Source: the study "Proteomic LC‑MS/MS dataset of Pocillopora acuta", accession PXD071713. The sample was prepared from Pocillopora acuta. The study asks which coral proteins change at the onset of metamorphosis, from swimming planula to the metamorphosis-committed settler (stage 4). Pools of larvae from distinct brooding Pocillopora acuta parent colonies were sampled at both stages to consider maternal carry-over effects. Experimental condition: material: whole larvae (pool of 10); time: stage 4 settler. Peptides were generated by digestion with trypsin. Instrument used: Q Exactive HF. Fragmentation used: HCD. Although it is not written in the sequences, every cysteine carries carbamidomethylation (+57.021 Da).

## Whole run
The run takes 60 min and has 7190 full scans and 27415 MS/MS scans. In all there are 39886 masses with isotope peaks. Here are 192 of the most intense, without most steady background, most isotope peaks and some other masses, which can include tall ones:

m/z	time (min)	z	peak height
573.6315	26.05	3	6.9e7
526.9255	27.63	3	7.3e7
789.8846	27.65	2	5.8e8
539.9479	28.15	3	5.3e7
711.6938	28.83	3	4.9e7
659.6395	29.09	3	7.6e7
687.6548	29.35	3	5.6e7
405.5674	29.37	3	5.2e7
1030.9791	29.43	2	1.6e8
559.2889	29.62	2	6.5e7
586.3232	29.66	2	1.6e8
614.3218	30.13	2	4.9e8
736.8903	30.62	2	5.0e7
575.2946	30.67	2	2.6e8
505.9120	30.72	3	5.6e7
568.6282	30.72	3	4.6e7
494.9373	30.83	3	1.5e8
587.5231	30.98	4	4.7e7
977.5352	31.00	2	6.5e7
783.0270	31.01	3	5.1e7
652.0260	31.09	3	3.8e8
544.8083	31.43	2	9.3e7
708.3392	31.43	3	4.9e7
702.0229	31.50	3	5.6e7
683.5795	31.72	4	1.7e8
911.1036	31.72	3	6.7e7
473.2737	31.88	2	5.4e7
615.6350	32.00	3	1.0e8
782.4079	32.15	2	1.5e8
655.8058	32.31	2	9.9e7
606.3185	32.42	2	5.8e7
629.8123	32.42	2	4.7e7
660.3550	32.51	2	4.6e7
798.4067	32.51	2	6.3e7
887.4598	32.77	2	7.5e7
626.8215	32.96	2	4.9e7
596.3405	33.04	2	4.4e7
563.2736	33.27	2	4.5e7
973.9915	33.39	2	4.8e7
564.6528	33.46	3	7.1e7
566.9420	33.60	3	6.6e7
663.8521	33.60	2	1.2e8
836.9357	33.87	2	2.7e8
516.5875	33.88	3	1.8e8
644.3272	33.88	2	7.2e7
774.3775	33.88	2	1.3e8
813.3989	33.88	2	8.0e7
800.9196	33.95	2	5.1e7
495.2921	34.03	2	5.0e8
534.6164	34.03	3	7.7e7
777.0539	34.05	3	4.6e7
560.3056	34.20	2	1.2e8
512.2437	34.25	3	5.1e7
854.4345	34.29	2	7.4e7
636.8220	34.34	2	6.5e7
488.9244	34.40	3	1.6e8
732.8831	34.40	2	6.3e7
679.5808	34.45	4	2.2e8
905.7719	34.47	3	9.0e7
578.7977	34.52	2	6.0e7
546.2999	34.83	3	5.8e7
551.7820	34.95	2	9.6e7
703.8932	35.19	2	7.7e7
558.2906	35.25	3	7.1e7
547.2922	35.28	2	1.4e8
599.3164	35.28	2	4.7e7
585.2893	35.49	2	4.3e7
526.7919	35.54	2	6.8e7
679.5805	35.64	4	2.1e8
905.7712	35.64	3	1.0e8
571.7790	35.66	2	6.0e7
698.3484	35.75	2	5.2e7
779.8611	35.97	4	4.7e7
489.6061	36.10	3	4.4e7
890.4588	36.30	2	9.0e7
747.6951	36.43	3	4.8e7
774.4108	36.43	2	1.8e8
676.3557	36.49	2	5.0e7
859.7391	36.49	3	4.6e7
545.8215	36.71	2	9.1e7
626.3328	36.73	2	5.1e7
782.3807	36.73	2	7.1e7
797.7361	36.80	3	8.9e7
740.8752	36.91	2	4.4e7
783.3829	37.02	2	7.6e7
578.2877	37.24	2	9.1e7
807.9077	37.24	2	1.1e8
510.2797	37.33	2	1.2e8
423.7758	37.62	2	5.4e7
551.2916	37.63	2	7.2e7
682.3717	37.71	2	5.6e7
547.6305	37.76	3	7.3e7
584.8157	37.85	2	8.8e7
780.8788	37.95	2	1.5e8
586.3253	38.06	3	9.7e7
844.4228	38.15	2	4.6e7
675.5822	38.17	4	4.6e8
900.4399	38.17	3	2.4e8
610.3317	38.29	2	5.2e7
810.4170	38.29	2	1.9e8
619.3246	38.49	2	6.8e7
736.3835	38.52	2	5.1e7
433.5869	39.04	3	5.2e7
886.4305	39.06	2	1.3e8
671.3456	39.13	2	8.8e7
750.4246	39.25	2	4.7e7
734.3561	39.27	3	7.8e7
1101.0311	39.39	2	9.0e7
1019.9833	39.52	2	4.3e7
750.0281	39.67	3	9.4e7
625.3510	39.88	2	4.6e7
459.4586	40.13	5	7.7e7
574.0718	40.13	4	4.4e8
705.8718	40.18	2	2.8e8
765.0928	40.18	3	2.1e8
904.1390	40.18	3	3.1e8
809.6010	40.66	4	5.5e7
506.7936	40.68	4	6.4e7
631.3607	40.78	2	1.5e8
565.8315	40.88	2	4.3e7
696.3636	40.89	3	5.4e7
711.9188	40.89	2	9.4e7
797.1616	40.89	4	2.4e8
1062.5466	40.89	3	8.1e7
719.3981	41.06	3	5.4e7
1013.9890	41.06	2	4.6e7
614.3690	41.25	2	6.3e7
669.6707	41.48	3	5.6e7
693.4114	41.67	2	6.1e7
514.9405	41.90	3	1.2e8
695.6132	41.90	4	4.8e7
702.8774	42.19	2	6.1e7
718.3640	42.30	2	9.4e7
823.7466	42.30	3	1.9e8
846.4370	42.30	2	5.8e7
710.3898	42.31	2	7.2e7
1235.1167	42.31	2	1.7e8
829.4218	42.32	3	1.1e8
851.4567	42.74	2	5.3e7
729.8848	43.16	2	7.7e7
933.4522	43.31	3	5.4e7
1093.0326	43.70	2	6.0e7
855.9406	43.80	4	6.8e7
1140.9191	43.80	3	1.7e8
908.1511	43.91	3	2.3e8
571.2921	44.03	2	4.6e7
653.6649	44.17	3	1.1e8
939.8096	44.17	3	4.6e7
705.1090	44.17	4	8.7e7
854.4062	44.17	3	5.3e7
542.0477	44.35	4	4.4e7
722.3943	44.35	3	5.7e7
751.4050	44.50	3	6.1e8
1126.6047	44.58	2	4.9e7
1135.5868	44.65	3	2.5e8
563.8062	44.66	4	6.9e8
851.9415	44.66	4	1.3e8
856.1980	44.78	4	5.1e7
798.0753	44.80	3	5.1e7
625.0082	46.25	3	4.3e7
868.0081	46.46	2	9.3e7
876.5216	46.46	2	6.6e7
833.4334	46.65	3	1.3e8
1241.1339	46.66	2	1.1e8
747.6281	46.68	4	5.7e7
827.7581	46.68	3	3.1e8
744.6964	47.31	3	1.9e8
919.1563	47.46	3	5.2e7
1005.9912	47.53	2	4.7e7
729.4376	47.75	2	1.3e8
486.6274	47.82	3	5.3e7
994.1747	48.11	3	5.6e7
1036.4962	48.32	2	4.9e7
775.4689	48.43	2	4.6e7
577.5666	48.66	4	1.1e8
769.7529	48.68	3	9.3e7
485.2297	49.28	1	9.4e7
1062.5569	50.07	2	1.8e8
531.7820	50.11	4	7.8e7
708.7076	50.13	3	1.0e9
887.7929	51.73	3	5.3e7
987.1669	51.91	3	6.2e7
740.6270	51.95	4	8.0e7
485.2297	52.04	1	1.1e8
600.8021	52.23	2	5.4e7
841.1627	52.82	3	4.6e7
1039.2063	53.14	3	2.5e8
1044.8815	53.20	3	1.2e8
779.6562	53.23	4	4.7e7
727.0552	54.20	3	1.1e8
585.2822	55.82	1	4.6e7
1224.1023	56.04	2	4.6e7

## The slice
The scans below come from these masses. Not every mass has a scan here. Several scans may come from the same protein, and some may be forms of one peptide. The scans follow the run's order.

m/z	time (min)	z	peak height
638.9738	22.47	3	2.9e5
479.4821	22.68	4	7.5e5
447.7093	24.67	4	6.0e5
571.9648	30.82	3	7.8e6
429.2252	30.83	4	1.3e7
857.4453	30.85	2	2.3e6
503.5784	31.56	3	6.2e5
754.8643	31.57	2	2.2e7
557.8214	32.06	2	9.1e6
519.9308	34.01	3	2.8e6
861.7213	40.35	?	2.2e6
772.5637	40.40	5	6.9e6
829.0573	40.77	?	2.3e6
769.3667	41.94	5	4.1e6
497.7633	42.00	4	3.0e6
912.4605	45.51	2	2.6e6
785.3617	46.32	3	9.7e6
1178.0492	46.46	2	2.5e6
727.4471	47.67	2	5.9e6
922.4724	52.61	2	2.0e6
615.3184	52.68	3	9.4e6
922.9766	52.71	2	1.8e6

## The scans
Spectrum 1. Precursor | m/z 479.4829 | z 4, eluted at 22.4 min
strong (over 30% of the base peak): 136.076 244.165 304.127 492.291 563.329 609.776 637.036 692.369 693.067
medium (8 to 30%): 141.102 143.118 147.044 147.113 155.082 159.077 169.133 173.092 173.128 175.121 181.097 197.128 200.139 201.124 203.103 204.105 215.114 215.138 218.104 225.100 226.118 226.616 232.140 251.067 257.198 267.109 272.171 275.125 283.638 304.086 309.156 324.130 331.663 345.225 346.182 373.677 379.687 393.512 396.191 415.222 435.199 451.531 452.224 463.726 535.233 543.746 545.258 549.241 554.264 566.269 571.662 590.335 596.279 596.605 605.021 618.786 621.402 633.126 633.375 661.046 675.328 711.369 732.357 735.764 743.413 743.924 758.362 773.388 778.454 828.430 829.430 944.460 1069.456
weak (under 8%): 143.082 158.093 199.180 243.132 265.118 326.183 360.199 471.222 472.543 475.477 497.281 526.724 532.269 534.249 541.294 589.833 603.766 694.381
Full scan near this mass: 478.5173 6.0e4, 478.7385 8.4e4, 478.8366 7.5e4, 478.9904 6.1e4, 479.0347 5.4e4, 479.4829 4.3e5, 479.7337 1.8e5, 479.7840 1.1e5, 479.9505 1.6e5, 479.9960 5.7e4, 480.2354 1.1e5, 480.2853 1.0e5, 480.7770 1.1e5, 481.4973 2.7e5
Call: KGEHNLEYDHEAFLGR [99%]
Protein: EF-hand domain-containing protein (pdam_00000854, A0A3M6TVG3, Pocillopora damicornis)
Peak annotations:
mz,ion
136.076,imm Y
158.093,y1-NH3
175.121,y1
215.114,y2-NH3
215.138,int. LE-CO
218.104,b4-NH3^2
226.616,b4^2
232.140,y2
243.132,int. LE
267.109,int. EH
275.125,b5-NH3^2
283.638,b5^2
324.130,int. GEH
331.663,b6-NH3^2
345.225,y3
396.191,b7-NH3^2
415.222,y7^2
435.199,b4-NH3
451.531,b11^3
452.224,b4
463.726,y8-H2O^2
492.291,y4
534.249,y13^3
535.233,b9-NH3^2
543.746,b9^2
545.258,y9-H2O^2
549.241,b5-NH3
554.264,y9^2
563.329,y5
566.269,b5
596.279,y15^3
603.766,b10-NH3^2
609.776,y10-H2O^2
618.786,y10^2
675.328,y11^2
692.369,y6
732.357,y12^2
829.430,y7
944.460,y8
1069.456,b9-NH3

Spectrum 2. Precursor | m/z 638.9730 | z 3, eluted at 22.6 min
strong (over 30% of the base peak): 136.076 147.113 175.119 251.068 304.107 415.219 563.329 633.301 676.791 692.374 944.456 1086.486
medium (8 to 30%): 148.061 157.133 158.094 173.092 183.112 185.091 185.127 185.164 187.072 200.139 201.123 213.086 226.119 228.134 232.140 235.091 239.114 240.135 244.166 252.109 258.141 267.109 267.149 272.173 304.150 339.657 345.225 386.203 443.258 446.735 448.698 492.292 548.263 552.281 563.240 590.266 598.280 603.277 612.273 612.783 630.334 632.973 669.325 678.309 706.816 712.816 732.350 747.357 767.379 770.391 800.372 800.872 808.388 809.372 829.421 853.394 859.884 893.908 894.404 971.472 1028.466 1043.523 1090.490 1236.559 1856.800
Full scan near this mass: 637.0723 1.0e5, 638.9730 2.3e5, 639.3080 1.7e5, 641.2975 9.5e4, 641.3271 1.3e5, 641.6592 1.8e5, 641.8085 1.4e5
The same neutral mass as scan 1, in a different charge state and at about the same time. Recurring here: scan 1's y3, y4, y5, y6, y7, y7^2, y8 and y12^2.
Call: KGEHNLEYDHEAFLGR [99%]
Protein: EF-hand domain-containing protein (pdam_00000854, A0A3M6TVG3, Pocillopora damicornis)
Peak annotations:
mz,ion
136.076,imm Y
158.094,y1-NH3
175.119,y1
187.072,int. GE
200.139,int. NL-CO
228.134,int. NL
232.140,y2
239.114,int. EH-CO
252.109,int. HN
267.109,int. EH
345.225,y3
415.219,y7^2
492.292,y4
548.263,b5-H2O
563.329,y5
603.277,b10-H2O^2
612.273,b10^2
632.973,p-H2O^3
633.301,p-NH3^3
676.791,b11^2
692.374,y6
732.350,y12^2
800.872,y13^2
808.388,b7
829.421,y7
893.908,y15^2
894.404,y15^2 13C
944.456,y8
971.472,b8
1086.486,b9
1090.490,y9-NH3
1236.559,y10

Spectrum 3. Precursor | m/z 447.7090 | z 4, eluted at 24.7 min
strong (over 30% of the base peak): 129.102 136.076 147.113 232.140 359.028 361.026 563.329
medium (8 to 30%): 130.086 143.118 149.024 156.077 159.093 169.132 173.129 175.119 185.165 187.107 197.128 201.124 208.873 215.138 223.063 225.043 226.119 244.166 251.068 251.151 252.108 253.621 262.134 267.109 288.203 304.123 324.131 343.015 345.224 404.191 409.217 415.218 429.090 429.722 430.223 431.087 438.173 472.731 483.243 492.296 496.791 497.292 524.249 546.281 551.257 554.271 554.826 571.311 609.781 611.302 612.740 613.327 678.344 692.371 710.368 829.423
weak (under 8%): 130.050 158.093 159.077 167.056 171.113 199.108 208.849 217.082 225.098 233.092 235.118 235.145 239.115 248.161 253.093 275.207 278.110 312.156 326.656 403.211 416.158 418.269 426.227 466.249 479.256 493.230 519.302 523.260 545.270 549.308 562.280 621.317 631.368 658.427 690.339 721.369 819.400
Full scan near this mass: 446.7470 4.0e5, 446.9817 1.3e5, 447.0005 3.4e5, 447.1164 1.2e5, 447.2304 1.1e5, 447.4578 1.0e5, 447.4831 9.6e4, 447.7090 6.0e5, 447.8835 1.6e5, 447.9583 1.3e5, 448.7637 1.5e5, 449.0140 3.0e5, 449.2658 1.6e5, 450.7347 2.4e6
Call: GEHNLEYDHEAFLGR via the M+1 peak [99%]
Protein: EF-hand domain-containing protein (pdam_00000854, A0A3M6TVG3, Pocillopora damicornis)
Peak annotations:
mz,ion
136.076,imm Y
158.093,y1-NH3
159.077,a2
175.119,y1
232.140,y2
324.131,b3
345.224,y3
415.218,y7^2
416.158,int. YDH
438.173,b4
472.731,y8^2
492.296,y4
523.260,a5
551.257,b5
554.271,y9^2
563.329,y5
609.781,y10-H2O^2
612.740,b10^2
692.371,y6
829.423,y7

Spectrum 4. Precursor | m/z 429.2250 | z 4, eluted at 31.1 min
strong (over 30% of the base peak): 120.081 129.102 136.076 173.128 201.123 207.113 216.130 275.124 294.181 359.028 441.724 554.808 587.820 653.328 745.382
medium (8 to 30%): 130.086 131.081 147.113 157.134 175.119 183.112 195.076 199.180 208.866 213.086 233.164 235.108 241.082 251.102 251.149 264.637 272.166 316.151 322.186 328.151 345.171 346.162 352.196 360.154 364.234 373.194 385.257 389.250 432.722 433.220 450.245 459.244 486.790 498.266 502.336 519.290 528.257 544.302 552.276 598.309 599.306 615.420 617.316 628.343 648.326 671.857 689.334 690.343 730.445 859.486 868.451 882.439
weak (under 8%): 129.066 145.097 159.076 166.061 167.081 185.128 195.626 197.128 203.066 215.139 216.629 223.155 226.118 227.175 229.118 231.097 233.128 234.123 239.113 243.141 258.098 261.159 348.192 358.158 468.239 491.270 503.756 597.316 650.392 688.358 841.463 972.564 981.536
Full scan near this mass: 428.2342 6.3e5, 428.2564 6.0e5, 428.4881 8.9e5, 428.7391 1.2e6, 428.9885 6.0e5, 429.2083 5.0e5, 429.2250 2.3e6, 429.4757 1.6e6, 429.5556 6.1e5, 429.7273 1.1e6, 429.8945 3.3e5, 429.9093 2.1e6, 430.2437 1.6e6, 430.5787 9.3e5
Call: EELSFLLHPEESKR [99%]
Protein: EF-hand domain-containing protein (pdam_00000854, A0A3M6TVG3, Pocillopora damicornis)
Peak annotations:
mz,ion
120.081,imm F
175.119,y1
195.626,y3^2
231.097,a2
241.082,b2-H2O
348.192,int. LSF
364.234,int. LLH
373.194,y6^2
432.722,y7-H2O^2
441.724,y7^2
498.266,y8^2
519.290,y4
554.808,y9^2
628.343,y10^2
648.326,y5
671.857,y11^2
745.382,y6
882.439,y7
Probably co-isolated: LSDLEDLINKK [z=3] - y1 147.113, b2 201.123, b3 316.151, y3 389.250, y4 502.336, y5 615.420, y6 730.445, y7 859.486, y8 972.564

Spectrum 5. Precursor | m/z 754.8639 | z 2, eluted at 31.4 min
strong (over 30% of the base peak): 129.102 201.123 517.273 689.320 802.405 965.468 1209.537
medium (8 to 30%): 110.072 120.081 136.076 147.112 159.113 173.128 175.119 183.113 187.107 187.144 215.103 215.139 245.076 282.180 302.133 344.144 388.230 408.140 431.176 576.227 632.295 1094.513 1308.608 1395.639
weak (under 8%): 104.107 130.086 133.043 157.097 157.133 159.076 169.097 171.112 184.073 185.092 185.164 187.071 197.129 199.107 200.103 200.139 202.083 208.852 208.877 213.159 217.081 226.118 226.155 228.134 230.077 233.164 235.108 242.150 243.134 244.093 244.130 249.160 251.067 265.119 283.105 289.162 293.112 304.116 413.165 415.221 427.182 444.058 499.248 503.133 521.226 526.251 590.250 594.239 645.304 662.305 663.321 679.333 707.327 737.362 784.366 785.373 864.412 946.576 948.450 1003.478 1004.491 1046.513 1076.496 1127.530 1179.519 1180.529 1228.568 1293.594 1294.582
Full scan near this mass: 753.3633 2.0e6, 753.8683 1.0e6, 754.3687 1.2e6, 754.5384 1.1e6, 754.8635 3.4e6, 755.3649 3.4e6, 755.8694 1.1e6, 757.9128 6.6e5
Call: ISVDEYLGDEVNR [99%]
Protein: EF-hand domain-containing protein (pdam_00000854, A0A3M6TVG3, Pocillopora damicornis)
Peak annotations:
mz,ion
136.076,imm Y
159.113,int. SV-CO
169.097,int. SV-H2O
171.112,int. LG
173.128,a2
175.119,y1
183.113,b2-H2O
187.107,int. SV
201.123,b2
215.103,int. VD
217.081,int. DE-CO
245.076,int. DE
265.119,int. EY-CO
282.180,b3-H2O
289.162,y2
293.112,int. EY
302.133,int. SVD
344.144,int. VDE
388.230,y3
408.140,int. DEY
415.221,b4
431.176,int. SVDE
517.273,y4
521.226,int. DEYL
526.251,b5-H2O
632.295,y5
679.333,a6
689.320,y6
707.327,b6
785.373,y7-NH3
802.405,y7
948.450,y8-NH3
965.468,y8
1076.496,y9-H2O
1094.513,y9
1209.537,y10
1308.608,y11
1395.639,y12

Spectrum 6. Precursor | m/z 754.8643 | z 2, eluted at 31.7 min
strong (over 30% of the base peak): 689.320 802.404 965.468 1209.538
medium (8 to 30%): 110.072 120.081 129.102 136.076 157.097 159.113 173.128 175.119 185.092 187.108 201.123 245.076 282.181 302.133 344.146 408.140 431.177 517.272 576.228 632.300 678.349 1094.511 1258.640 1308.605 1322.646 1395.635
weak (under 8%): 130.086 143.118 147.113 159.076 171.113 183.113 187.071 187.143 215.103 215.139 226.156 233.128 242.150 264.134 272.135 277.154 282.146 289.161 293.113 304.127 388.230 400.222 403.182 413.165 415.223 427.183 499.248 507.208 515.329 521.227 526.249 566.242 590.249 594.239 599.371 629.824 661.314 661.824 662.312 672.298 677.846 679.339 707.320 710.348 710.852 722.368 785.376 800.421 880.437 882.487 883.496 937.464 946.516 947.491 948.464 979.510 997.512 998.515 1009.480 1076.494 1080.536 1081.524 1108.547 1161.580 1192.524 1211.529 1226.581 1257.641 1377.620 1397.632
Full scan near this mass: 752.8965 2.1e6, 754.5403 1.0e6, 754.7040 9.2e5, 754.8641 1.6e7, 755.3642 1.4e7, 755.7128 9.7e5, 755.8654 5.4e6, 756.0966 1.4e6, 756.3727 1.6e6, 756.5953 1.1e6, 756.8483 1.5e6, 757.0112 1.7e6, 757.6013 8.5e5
Same precursor as scan 5 and at about the same time. The peaks in common include scan 5's y5, y6, y7, y8, y9, y10, y11 and y12.
Call: ISVDEYLGDEVNR [99%]
Protein: EF-hand domain-containing protein (pdam_00000854, A0A3M6TVG3, Pocillopora damicornis)
Peak annotations:
mz,ion
136.076,imm Y
143.118,int. LG-CO
159.113,int. SV-CO
171.113,int. LG
173.128,a2
175.119,y1
183.113,b2-H2O
187.108,int. SV
201.123,b2
215.103,int. VD
245.076,int. DE
272.135,y2-NH3
277.154,int. YL
282.181,b3-H2O
289.161,y2
293.113,int. EY
302.133,int. SVD
344.146,int. VDE
388.230,y3
408.140,int. DEY
415.223,b4
431.177,int. SVDE
507.208,int. VDEY
517.272,y4
521.227,int. DEYL
526.249,b5-H2O
632.300,y5
672.298,y6-NH3
689.320,y6
707.320,b6
785.376,y7-NH3
802.404,y7
965.468,y8
1076.494,y9-H2O
1094.511,y9
1209.538,y10
1308.605,y11
1377.620,y12-H2O
1395.635,y12

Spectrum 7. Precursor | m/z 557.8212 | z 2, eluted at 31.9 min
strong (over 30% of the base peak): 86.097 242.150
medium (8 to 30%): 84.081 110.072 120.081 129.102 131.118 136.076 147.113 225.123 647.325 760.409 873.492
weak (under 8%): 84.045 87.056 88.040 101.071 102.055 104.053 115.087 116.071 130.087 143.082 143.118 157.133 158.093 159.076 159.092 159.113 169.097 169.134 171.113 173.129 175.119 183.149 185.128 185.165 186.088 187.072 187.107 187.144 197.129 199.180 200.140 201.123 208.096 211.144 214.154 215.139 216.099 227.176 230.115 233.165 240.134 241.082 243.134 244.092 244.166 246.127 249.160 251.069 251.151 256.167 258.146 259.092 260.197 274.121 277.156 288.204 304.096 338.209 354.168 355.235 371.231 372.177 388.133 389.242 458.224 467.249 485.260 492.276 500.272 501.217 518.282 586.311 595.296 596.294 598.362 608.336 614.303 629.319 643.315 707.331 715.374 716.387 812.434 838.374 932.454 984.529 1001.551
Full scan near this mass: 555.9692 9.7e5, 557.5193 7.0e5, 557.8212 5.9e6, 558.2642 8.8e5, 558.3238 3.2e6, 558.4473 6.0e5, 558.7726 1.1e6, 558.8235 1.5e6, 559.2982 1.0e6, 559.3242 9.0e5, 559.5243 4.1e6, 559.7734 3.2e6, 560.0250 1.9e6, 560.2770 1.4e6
Call: IQILEEELK [99%]
Protein: Tropomyosin (PMEA_00009954, A0AAU9Y468, Pocillopora meandrina)
Peak annotations:
mz,ion
84.045,imm E-H2O
84.081,imm K-NH3
86.097,imm L/I
101.071,imm Q
102.055,imm E
129.102,y1-H2O
130.087,y1-NH3
147.113,y1
199.180,int. IL-CO
214.154,a2
215.139,int. LE-CO
225.123,b2-NH3
227.176,int. IL
241.082,int. EE-H2O
242.150,b2
243.134,int. LE
259.092,int. EE
260.197,y2
338.209,b3-NH3
354.168,int. LEE-H2O
355.235,b3
371.231,y3-H2O
372.177,int. LEE
388.133,int. EEE
389.242,y3
485.260,int. ILEE
492.276,y8-H2O^2
500.272,y4-H2O
501.217,int. LEEE
518.282,y4
629.319,y5-H2O
647.325,y5
760.409,y6
873.492,y7
984.529,y8-NH3
1001.551,y8

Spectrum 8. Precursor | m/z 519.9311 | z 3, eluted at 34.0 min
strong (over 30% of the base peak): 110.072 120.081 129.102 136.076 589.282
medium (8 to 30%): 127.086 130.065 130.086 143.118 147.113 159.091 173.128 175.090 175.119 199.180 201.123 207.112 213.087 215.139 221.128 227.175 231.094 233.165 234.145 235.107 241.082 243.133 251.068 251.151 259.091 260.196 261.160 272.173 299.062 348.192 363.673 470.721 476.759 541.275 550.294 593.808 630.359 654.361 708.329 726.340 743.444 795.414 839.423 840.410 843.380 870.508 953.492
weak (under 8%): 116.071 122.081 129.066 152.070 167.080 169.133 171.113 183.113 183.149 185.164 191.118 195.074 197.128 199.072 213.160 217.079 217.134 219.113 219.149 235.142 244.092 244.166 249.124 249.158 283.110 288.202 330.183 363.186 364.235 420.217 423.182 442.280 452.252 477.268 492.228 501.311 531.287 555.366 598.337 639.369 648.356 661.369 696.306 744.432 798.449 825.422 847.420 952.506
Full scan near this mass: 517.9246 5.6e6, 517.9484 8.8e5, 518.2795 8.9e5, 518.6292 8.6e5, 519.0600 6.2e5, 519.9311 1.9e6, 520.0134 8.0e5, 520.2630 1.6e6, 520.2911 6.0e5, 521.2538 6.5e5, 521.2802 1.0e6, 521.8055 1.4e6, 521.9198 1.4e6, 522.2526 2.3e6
Against scan 4, the neutral mass is about 156.10 Da lighter. Moved by the same mass, divided by the ion's charge: that scan's y4 to 363.186 (y3 here), y5 to 492.228 (y4 here), y6 to 589.282 (y5 here), y7 to 726.340 (y6 here), y7^2 to 363.673 (y6^2 here).
Call: EELSFLLHPEESK [99%]
Protein: EF-hand domain-containing protein (pdam_00000854, A0A3M6TVG3, Pocillopora damicornis)
Peak annotations:
mz,ion
110.072,imm H
120.081,imm F
129.102,y1-H2O
130.086,y1-NH3
147.113,y1
231.094,a2
234.145,y2
241.082,b2-H2O
259.091,b2
330.183,int. LSF-H2O
348.192,int. LSF
363.186,y3
363.673,y6^2
364.235,int. LLH
420.217,y7^2
476.759,y8^2
492.228,y4
550.294,y9^2
589.282,y5
593.808,y10^2
708.329,y6-H2O
726.340,y6
839.423,y7
952.506,y8

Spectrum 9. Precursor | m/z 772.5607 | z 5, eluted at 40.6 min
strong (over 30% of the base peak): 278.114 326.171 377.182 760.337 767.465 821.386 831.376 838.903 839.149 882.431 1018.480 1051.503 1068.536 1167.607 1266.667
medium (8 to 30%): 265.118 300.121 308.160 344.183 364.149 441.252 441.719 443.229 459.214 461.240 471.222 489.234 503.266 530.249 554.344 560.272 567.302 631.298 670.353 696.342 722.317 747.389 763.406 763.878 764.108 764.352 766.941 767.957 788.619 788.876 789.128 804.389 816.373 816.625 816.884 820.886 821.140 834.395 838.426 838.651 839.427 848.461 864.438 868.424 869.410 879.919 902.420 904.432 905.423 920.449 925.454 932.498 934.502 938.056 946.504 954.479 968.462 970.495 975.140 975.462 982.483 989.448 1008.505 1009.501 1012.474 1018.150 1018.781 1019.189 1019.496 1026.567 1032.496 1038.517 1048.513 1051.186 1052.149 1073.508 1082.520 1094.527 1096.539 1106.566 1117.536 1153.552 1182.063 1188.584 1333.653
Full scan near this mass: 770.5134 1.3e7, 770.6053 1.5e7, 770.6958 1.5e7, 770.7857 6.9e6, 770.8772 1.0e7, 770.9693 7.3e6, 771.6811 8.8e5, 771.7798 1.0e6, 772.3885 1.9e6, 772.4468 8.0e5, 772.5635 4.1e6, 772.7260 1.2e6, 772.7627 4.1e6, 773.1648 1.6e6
Call: ELTYAEVETDEQLRELEHQVQEAQSAAETAHM[Oxidation]R via the M+1 peak [60%]; alternatively ELTYAEVETDEQ[Deamidated]LRELEHQVQEAQSAAETAHM[Oxidation]R [15%]
Deamidation and a 13C precursor both add about 1 Da.
Protein: Tropomyosin (PMEA_00009954, A0AAU9Y468, Pocillopora meandrina), if the peptide is right
Peak annotations for the first candidate:
mz,ion
326.171,b3-H2O
344.183,b3
459.214,y3
489.234,b4-H2O
530.249,y4
560.272,b5-H2O
567.302,y5-CH4SO
631.298,y5
696.342,y6-CH4SO
760.337,y6
764.352,y14-NH3^2
831.376,y7
902.420,y8
905.423,y16^2
925.454,y9-CH4SO
975.140,y25^3
989.448,y9
1018.150,y26^3
1018.480,b9-H2O

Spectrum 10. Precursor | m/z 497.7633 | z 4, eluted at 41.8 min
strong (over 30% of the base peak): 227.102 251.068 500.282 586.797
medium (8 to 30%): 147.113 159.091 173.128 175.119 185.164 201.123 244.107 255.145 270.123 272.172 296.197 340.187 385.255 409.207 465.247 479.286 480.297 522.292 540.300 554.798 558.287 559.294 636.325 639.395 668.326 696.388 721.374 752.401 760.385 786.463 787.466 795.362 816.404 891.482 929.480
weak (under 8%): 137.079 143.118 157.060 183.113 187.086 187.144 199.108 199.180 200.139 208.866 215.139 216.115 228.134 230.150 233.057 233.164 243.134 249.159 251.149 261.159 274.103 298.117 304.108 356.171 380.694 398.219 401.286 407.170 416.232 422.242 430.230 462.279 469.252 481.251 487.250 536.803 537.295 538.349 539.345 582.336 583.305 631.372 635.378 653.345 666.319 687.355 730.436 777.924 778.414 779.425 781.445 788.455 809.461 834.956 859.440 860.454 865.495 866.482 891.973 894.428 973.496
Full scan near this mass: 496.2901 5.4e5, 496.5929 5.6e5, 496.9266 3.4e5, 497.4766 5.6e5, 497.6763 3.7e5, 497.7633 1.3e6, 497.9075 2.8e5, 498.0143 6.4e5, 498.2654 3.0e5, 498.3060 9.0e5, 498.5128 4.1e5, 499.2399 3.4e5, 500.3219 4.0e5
Call: ISIPELYGWIEQHM[Oxidation]KK [99%]
Protein: EF-hand domain-containing protein (pdam_00000854, A0A3M6TVG3, Pocillopora damicornis)
Peak annotations:
mz,ion
147.113,y1
159.091,imm W
173.128,a2
183.113,b2-H2O
201.123,b2
296.197,b3-H2O
340.187,int. IPE
407.170,int. YGW
422.242,y3
465.247,y7^2
522.292,b5-H2O
540.300,b5
554.798,y9-CH4SO^2
558.287,y8^2
559.294,y4
586.797,y9^2
635.378,b6-H2O
636.325,y10-CH4SO^2
668.326,y10^2
687.355,y5
752.401,y6-CH4SO
816.404,y6
929.480,y7

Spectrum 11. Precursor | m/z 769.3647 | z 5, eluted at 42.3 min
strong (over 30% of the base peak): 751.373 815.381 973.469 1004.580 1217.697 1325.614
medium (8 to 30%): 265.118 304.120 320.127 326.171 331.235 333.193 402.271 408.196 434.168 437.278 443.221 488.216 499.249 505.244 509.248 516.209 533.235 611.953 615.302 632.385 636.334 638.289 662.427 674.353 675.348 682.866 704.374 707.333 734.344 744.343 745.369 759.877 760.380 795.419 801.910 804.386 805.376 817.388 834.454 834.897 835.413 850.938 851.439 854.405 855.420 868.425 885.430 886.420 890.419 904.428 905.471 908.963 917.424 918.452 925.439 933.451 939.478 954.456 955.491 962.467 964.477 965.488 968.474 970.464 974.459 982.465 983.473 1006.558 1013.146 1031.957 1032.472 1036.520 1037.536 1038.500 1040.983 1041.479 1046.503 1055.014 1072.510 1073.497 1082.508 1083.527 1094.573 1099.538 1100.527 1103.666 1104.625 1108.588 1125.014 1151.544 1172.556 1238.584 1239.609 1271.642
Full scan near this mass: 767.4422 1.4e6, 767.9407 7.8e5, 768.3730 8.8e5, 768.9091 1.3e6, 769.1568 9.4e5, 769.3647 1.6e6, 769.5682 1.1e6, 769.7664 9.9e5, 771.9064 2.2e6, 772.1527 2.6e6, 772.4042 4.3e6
Call: ELTYAEVETDEQLRELEHQVQEAQSAAETAHMR via the M+1 peak [85%]
Protein: Tropomyosin (PMEA_00009954, A0AAU9Y468, Pocillopora meandrina)
Peak annotations:
mz,ion
326.171,b3-H2O
408.196,y7^2
443.221,y3
615.302,y5
707.333,b6
744.343,y6
815.381,y7
868.425,y8-H2O
886.420,y8
917.424,b8-H2O
973.469,y9
1172.556,y11

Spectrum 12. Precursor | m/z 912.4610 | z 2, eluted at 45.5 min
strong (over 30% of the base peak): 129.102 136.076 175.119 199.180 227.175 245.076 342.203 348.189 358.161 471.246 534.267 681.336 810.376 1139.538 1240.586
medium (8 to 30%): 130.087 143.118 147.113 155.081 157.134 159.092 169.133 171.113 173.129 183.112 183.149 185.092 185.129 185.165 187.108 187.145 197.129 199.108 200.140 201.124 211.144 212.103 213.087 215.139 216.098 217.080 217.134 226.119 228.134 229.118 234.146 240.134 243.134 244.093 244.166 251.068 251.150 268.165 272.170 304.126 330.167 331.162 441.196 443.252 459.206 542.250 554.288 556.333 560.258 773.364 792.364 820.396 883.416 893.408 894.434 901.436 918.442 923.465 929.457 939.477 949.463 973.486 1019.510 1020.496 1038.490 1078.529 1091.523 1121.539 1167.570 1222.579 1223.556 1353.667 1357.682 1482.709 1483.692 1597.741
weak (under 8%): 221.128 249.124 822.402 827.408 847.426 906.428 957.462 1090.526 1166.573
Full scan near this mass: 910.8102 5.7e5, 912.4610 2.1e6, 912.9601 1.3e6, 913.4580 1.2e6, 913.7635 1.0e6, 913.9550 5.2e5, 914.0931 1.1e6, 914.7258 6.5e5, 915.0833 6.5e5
Call: LIDELTTDIEFWNSK [90%]
Protein: Tropomyosin (PMEA_00009954, A0AAU9Y468, Pocillopora meandrina)
Peak annotations:
mz,ion
129.102,y1-H2O
130.087,y1-NH3
147.113,y1
159.092,imm W
187.145,int. LT-CO
197.129,int. LT-H2O
199.180,a2
201.124,int. ID-CO
215.139,int. LT
217.080,int. TD
227.175,b2
229.118,int. ID
234.146,y2
243.134,int. EL
245.076,int. DE
330.167,int. TDI
331.162,y3-NH3
342.203,b3
348.189,y3
358.161,int. IDE
443.252,a4
459.206,int. DELT
471.246,b4
534.267,y4
681.336,y5
792.364,y6-H2O
810.376,y6
906.428,y7-NH3
923.465,y7
1038.490,y8
1121.539,y9-H2O
1139.538,y9
1222.579,y10-H2O
1223.556,y10-NH3
1240.586,y10
1353.667,y11
1482.709,y12
1597.741,y13

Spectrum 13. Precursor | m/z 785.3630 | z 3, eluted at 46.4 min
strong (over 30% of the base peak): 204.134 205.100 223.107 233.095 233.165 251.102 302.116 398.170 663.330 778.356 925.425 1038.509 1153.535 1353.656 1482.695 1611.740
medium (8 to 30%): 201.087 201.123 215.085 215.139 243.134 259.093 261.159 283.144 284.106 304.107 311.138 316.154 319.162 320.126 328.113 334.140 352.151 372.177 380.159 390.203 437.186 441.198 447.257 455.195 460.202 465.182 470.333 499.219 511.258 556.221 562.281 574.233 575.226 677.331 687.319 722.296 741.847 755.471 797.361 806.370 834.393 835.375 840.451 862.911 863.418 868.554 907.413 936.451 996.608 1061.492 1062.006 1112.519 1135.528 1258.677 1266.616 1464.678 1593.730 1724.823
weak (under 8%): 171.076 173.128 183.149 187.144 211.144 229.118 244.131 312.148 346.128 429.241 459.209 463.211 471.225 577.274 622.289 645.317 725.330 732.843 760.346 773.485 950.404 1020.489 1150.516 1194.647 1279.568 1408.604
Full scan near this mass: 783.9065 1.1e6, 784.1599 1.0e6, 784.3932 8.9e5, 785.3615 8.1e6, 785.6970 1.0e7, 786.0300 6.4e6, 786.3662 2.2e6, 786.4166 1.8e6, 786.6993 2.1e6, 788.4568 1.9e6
Call: MTSYFIEESLDIFDTDKDGK [99%]
Protein: a variant or close relative of EF-hand domain-containing protein (pdam_00000854, A0A3M6TVG3, Pocillopora damicornis)
Peak annotations:
mz,ion
173.128,int. SL-CO
201.123,int. SL
204.134,y2
205.100,a2
215.085,b2-H2O
215.139,int. IE-CO
223.107,int. SY-CO
229.118,int. LD
233.095,b2
233.165,int. FI-CO
243.134,int. IE
244.131,int. DK
251.102,int. SY
259.093,int. EE
261.159,int. FI
283.144,int. YF-CO
302.116,b3-H2O
311.138,int. YF
319.162,y3
320.126,b3
334.140,int. TSY-H2O
352.151,int. TSY
372.177,int. IEE
380.159,int. SYF-H2O
390.203,int. FIE
398.170,int. SYF
429.241,y4-H2O
447.257,y4
459.209,int. IEES
460.202,int. DTDK
463.211,y8^2
465.182,b4-H2O
499.219,int. TSYF
511.258,int. SYFI
562.281,y5
577.274,y10^2
645.317,y6-H2O
663.330,y6
677.331,y12^2
725.330,b6-H2O
732.843,y13-H2O^2
741.847,y13^2
760.346,y7-H2O
778.356,y7
797.361,y14-H2O^2
806.370,y14^2
862.911,y15^2
863.418,y15^2 13C
907.413,y8-H2O
925.425,y8
936.451,y16^2
1020.489,y9-H2O
1038.509,y9
1061.492,y18^2
1135.528,y10-H2O
1153.535,y10
1266.616,y11
1353.656,y12
1464.678,y13-H2O
1482.695,y13
1593.730,y14-H2O
1611.740,y14
1724.823,y15

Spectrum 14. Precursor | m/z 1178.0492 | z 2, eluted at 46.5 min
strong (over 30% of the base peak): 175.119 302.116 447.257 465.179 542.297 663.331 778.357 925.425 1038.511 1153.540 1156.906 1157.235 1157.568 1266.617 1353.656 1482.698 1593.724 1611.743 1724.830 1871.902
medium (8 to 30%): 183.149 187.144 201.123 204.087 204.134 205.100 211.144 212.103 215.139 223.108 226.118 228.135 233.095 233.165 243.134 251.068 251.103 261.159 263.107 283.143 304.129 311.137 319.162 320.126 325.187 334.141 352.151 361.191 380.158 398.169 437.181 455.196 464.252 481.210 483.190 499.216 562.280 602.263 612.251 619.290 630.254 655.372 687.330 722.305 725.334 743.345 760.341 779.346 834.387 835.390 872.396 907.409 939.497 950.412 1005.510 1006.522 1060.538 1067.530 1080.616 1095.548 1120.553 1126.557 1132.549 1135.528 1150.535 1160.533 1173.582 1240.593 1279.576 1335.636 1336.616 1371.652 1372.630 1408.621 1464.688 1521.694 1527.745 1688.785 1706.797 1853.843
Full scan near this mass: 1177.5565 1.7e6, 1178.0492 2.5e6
Call: MTSYFIEESLDIFDTDKDGK via the M+1 peak [99%]
Protein: a variant or close relative of EF-hand domain-containing protein (pdam_00000854, A0A3M6TVG3, Pocillopora damicornis)
Peak annotations:
mz,ion
201.123,int. SL
204.134,y2
205.100,a2
215.139,int. IE-CO
223.108,int. SY-CO
233.095,b2
233.165,int. FI-CO
243.134,int. IE
251.103,int. SY
261.159,int. FI
283.143,int. YF-CO
302.116,b3-H2O
311.137,int. YF
319.162,y3
320.126,b3
334.141,int. TSY-H2O
352.151,int. TSY
380.158,int. SYF-H2O
398.169,int. SYF
447.257,y4
455.196,a4
465.179,b4-H2O
483.190,b4
499.216,int. TSYF
562.280,y5
602.263,a5
612.251,b5-H2O
630.254,b5
663.331,y6
725.334,b6-H2O
743.345,b6
760.341,y7-H2O
778.357,y7
872.396,b7
907.409,y8-H2O
925.425,y8
1038.511,y9
1135.528,y10-H2O
1153.540,y10
1266.617,y11
1335.636,y12-H2O
1336.616,y12-NH3
1353.656,y12
1464.688,y13-H2O
1482.698,y13
1593.724,y14-H2O
1611.743,y14
1706.797,y15-H2O
1724.830,y15
1871.902,y16

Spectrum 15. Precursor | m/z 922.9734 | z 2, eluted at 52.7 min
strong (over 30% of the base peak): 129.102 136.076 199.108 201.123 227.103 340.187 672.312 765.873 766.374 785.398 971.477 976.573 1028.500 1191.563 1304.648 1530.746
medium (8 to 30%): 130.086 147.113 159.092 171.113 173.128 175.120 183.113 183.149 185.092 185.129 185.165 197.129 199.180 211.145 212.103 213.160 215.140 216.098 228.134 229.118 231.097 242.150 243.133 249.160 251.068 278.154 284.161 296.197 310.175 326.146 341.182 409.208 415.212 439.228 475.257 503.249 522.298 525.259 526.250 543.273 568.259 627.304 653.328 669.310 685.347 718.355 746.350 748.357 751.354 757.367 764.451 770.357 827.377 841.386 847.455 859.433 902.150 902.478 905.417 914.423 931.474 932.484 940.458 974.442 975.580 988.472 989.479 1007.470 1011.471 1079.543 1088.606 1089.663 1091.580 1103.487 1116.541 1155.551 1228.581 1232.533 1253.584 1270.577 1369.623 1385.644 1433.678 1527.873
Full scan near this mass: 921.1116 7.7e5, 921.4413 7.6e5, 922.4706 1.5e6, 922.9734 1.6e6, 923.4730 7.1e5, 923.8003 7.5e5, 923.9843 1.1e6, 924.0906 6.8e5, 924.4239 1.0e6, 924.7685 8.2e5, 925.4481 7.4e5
Call: ISIPELYGWIEQHMK via the M+1 peak [99%]
Protein: EF-hand domain-containing protein (pdam_00000854, A0A3M6TVG3, Pocillopora damicornis)
Peak annotations:
mz,ion
129.102,y1-H2O
130.086,y1-NH3
136.076,imm Y
147.113,y1
159.092,imm W
173.128,a2
183.113,b2-H2O
201.123,b2
278.154,y2
296.197,b3-H2O
340.187,int. IPE
415.212,y3
503.249,int. PELY
522.298,b5-H2O
525.259,y4-H2O
526.250,y4-NH3
543.273,y4
672.312,y5
746.350,int. PELYGW
757.367,y12-NH3^2
765.873,y12^2
766.374,y12^2 13C
785.398,y6
971.477,y7
1011.471,y8-NH3
1028.500,y8
1191.563,y9
1304.648,y10
1433.678,y11
1530.746,y12

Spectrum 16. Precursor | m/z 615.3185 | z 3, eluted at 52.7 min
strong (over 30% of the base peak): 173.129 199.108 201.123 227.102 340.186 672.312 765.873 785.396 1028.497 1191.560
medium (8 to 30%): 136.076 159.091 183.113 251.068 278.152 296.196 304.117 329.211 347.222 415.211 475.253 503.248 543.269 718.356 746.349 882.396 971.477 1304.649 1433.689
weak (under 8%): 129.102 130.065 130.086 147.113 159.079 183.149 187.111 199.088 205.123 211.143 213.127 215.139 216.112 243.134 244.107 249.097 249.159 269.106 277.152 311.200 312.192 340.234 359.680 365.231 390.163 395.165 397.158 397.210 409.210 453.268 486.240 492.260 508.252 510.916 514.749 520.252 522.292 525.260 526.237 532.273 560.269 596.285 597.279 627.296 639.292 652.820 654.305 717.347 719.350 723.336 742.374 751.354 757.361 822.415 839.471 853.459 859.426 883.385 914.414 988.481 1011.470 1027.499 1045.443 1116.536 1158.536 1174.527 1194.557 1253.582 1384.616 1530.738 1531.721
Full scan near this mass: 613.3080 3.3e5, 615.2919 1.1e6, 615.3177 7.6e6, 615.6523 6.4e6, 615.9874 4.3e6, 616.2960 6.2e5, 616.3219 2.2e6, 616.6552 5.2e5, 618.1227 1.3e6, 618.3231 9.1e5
Relative to scan 10, this peptide measures about 144.09 Da lighter. Recurring here: that scan's b2 and y1. Moved by the same mass: that scan's y3 to 278.152 (y2 here), y4 to 415.211 (y3 here), y5 to 543.269 (y4 here), y6 to 672.312 (y5 here), y7 to 785.396 (y6 here).
Call: ISIPELYGWIEQHMK [99%]
Protein: EF-hand domain-containing protein (pdam_00000854, A0A3M6TVG3, Pocillopora damicornis)
Peak annotations:
mz,ion
129.102,y1-H2O
130.086,y1-NH3
136.076,imm Y
147.113,y1
159.091,imm W
173.129,a2
183.113,b2-H2O
183.149,int. IP-CO
199.108,int. PE-CO
201.123,b2
211.143,int. IP
215.139,int. EL-CO
216.112,int. GW-CO
227.102,int. PE
243.134,int. EL
244.107,int. GW
249.159,int. LY-CO
269.106,int. HM
277.152,int. LY
278.152,y2
296.196,b3-H2O
340.186,int. IPE
395.165,int. EQH
415.211,y3
453.268,int. IPEL
486.240,y7^2
503.248,int. PELY
508.252,int. IEQH
510.916,y12^3
514.749,y8^2
520.252,int. LYGW
522.292,b5-H2O
525.260,y4-H2O
543.269,y4
560.269,int. PELYG
596.285,y9^2
652.820,y10^2
654.305,y5-H2O
672.312,y5
717.347,y11^2
746.349,int. PELYGW
757.361,y12-NH3^2
765.873,y12^2
785.396,y6
822.415,y13^2
971.477,y7
1011.470,y8-NH3
1028.497,y8
1174.527,y9-NH3
1191.560,y9
1304.649,y10
1433.689,y11
1530.738,y12

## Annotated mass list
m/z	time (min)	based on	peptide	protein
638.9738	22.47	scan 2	KGEHNLEYDHEAFLGR	EF-hand domain-containing protein (A0A3M6TVG3)
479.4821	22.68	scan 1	KGEHNLEYDHEAFLGR	EF-hand domain-containing protein (A0A3M6TVG3)
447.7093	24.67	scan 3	GEHNLEYDHEAFLGR via the M+1 peak	EF-hand domain-containing protein (A0A3M6TVG3)
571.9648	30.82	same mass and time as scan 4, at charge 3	EELSFLLHPEESKR	EF-hand domain-containing protein (A0A3M6TVG3)
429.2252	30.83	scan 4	EELSFLLHPEESKR	EF-hand domain-containing protein (A0A3M6TVG3)
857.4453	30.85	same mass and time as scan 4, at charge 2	EELSFLLHPEESKR	EF-hand domain-containing protein (A0A3M6TVG3)
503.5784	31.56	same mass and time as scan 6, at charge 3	ISVDEYLGDEVNR	EF-hand domain-containing protein (A0A3M6TVG3)
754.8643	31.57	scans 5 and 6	ISVDEYLGDEVNR	EF-hand domain-containing protein (A0A3M6TVG3)
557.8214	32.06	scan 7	IQILEEELK	Tropomyosin (A0AAU9Y468)
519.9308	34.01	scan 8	EELSFLLHPEESK	EF-hand domain-containing protein (A0A3M6TVG3)
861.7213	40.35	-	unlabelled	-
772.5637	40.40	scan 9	ELTYAEVETDEQLRELEHQVQEAQSAAETAHM[Oxidation]R via the M+1 peak (uncertain)	Tropomyosin (A0AAU9Y468), if the peptide is right
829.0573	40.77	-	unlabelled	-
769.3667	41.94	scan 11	ELTYAEVETDEQLRELEHQVQEAQSAAETAHMR via the M+1 peak	Tropomyosin (A0AAU9Y468)
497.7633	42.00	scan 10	ISIPELYGWIEQHM[Oxidation]KK	EF-hand domain-containing protein (A0A3M6TVG3)
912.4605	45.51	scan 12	LIDELTTDIEFWNSK	Tropomyosin (A0AAU9Y468)
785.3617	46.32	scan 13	MTSYFIEESLDIFDTDKDGK	a variant or close relative of EF-hand domain-containing protein (A0A3M6TVG3)
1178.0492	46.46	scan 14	MTSYFIEESLDIFDTDKDGK via the M+1 peak	a variant or close relative of EF-hand domain-containing protein (A0A3M6TVG3)
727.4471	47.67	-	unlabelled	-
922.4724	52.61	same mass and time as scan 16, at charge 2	ISIPELYGWIEQHMK	EF-hand domain-containing protein (A0A3M6TVG3)
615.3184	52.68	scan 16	ISIPELYGWIEQHMK	EF-hand domain-containing protein (A0A3M6TVG3)
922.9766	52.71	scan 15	ISIPELYGWIEQHMK via the M+1 peak	EF-hand domain-containing protein (A0A3M6TVG3)

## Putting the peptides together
- Scans 1, 2, 3, 4, 5, 6, 8, 10, 13, 14, 15 and 16: 8 peptides of EF-hand domain-containing protein (pdam_00000854, A0A3M6TVG3, Pocillopora damicornis) or of its close relatives.
- Scans 7, 11 and 12: 3 peptides of Tropomyosin (PMEA_00009954, A0AAU9Y468, Pocillopora meandrina). These scans cover residues 91-123, 187-195 and 214-228 of its 243 residues. Scan 9 may belong here too.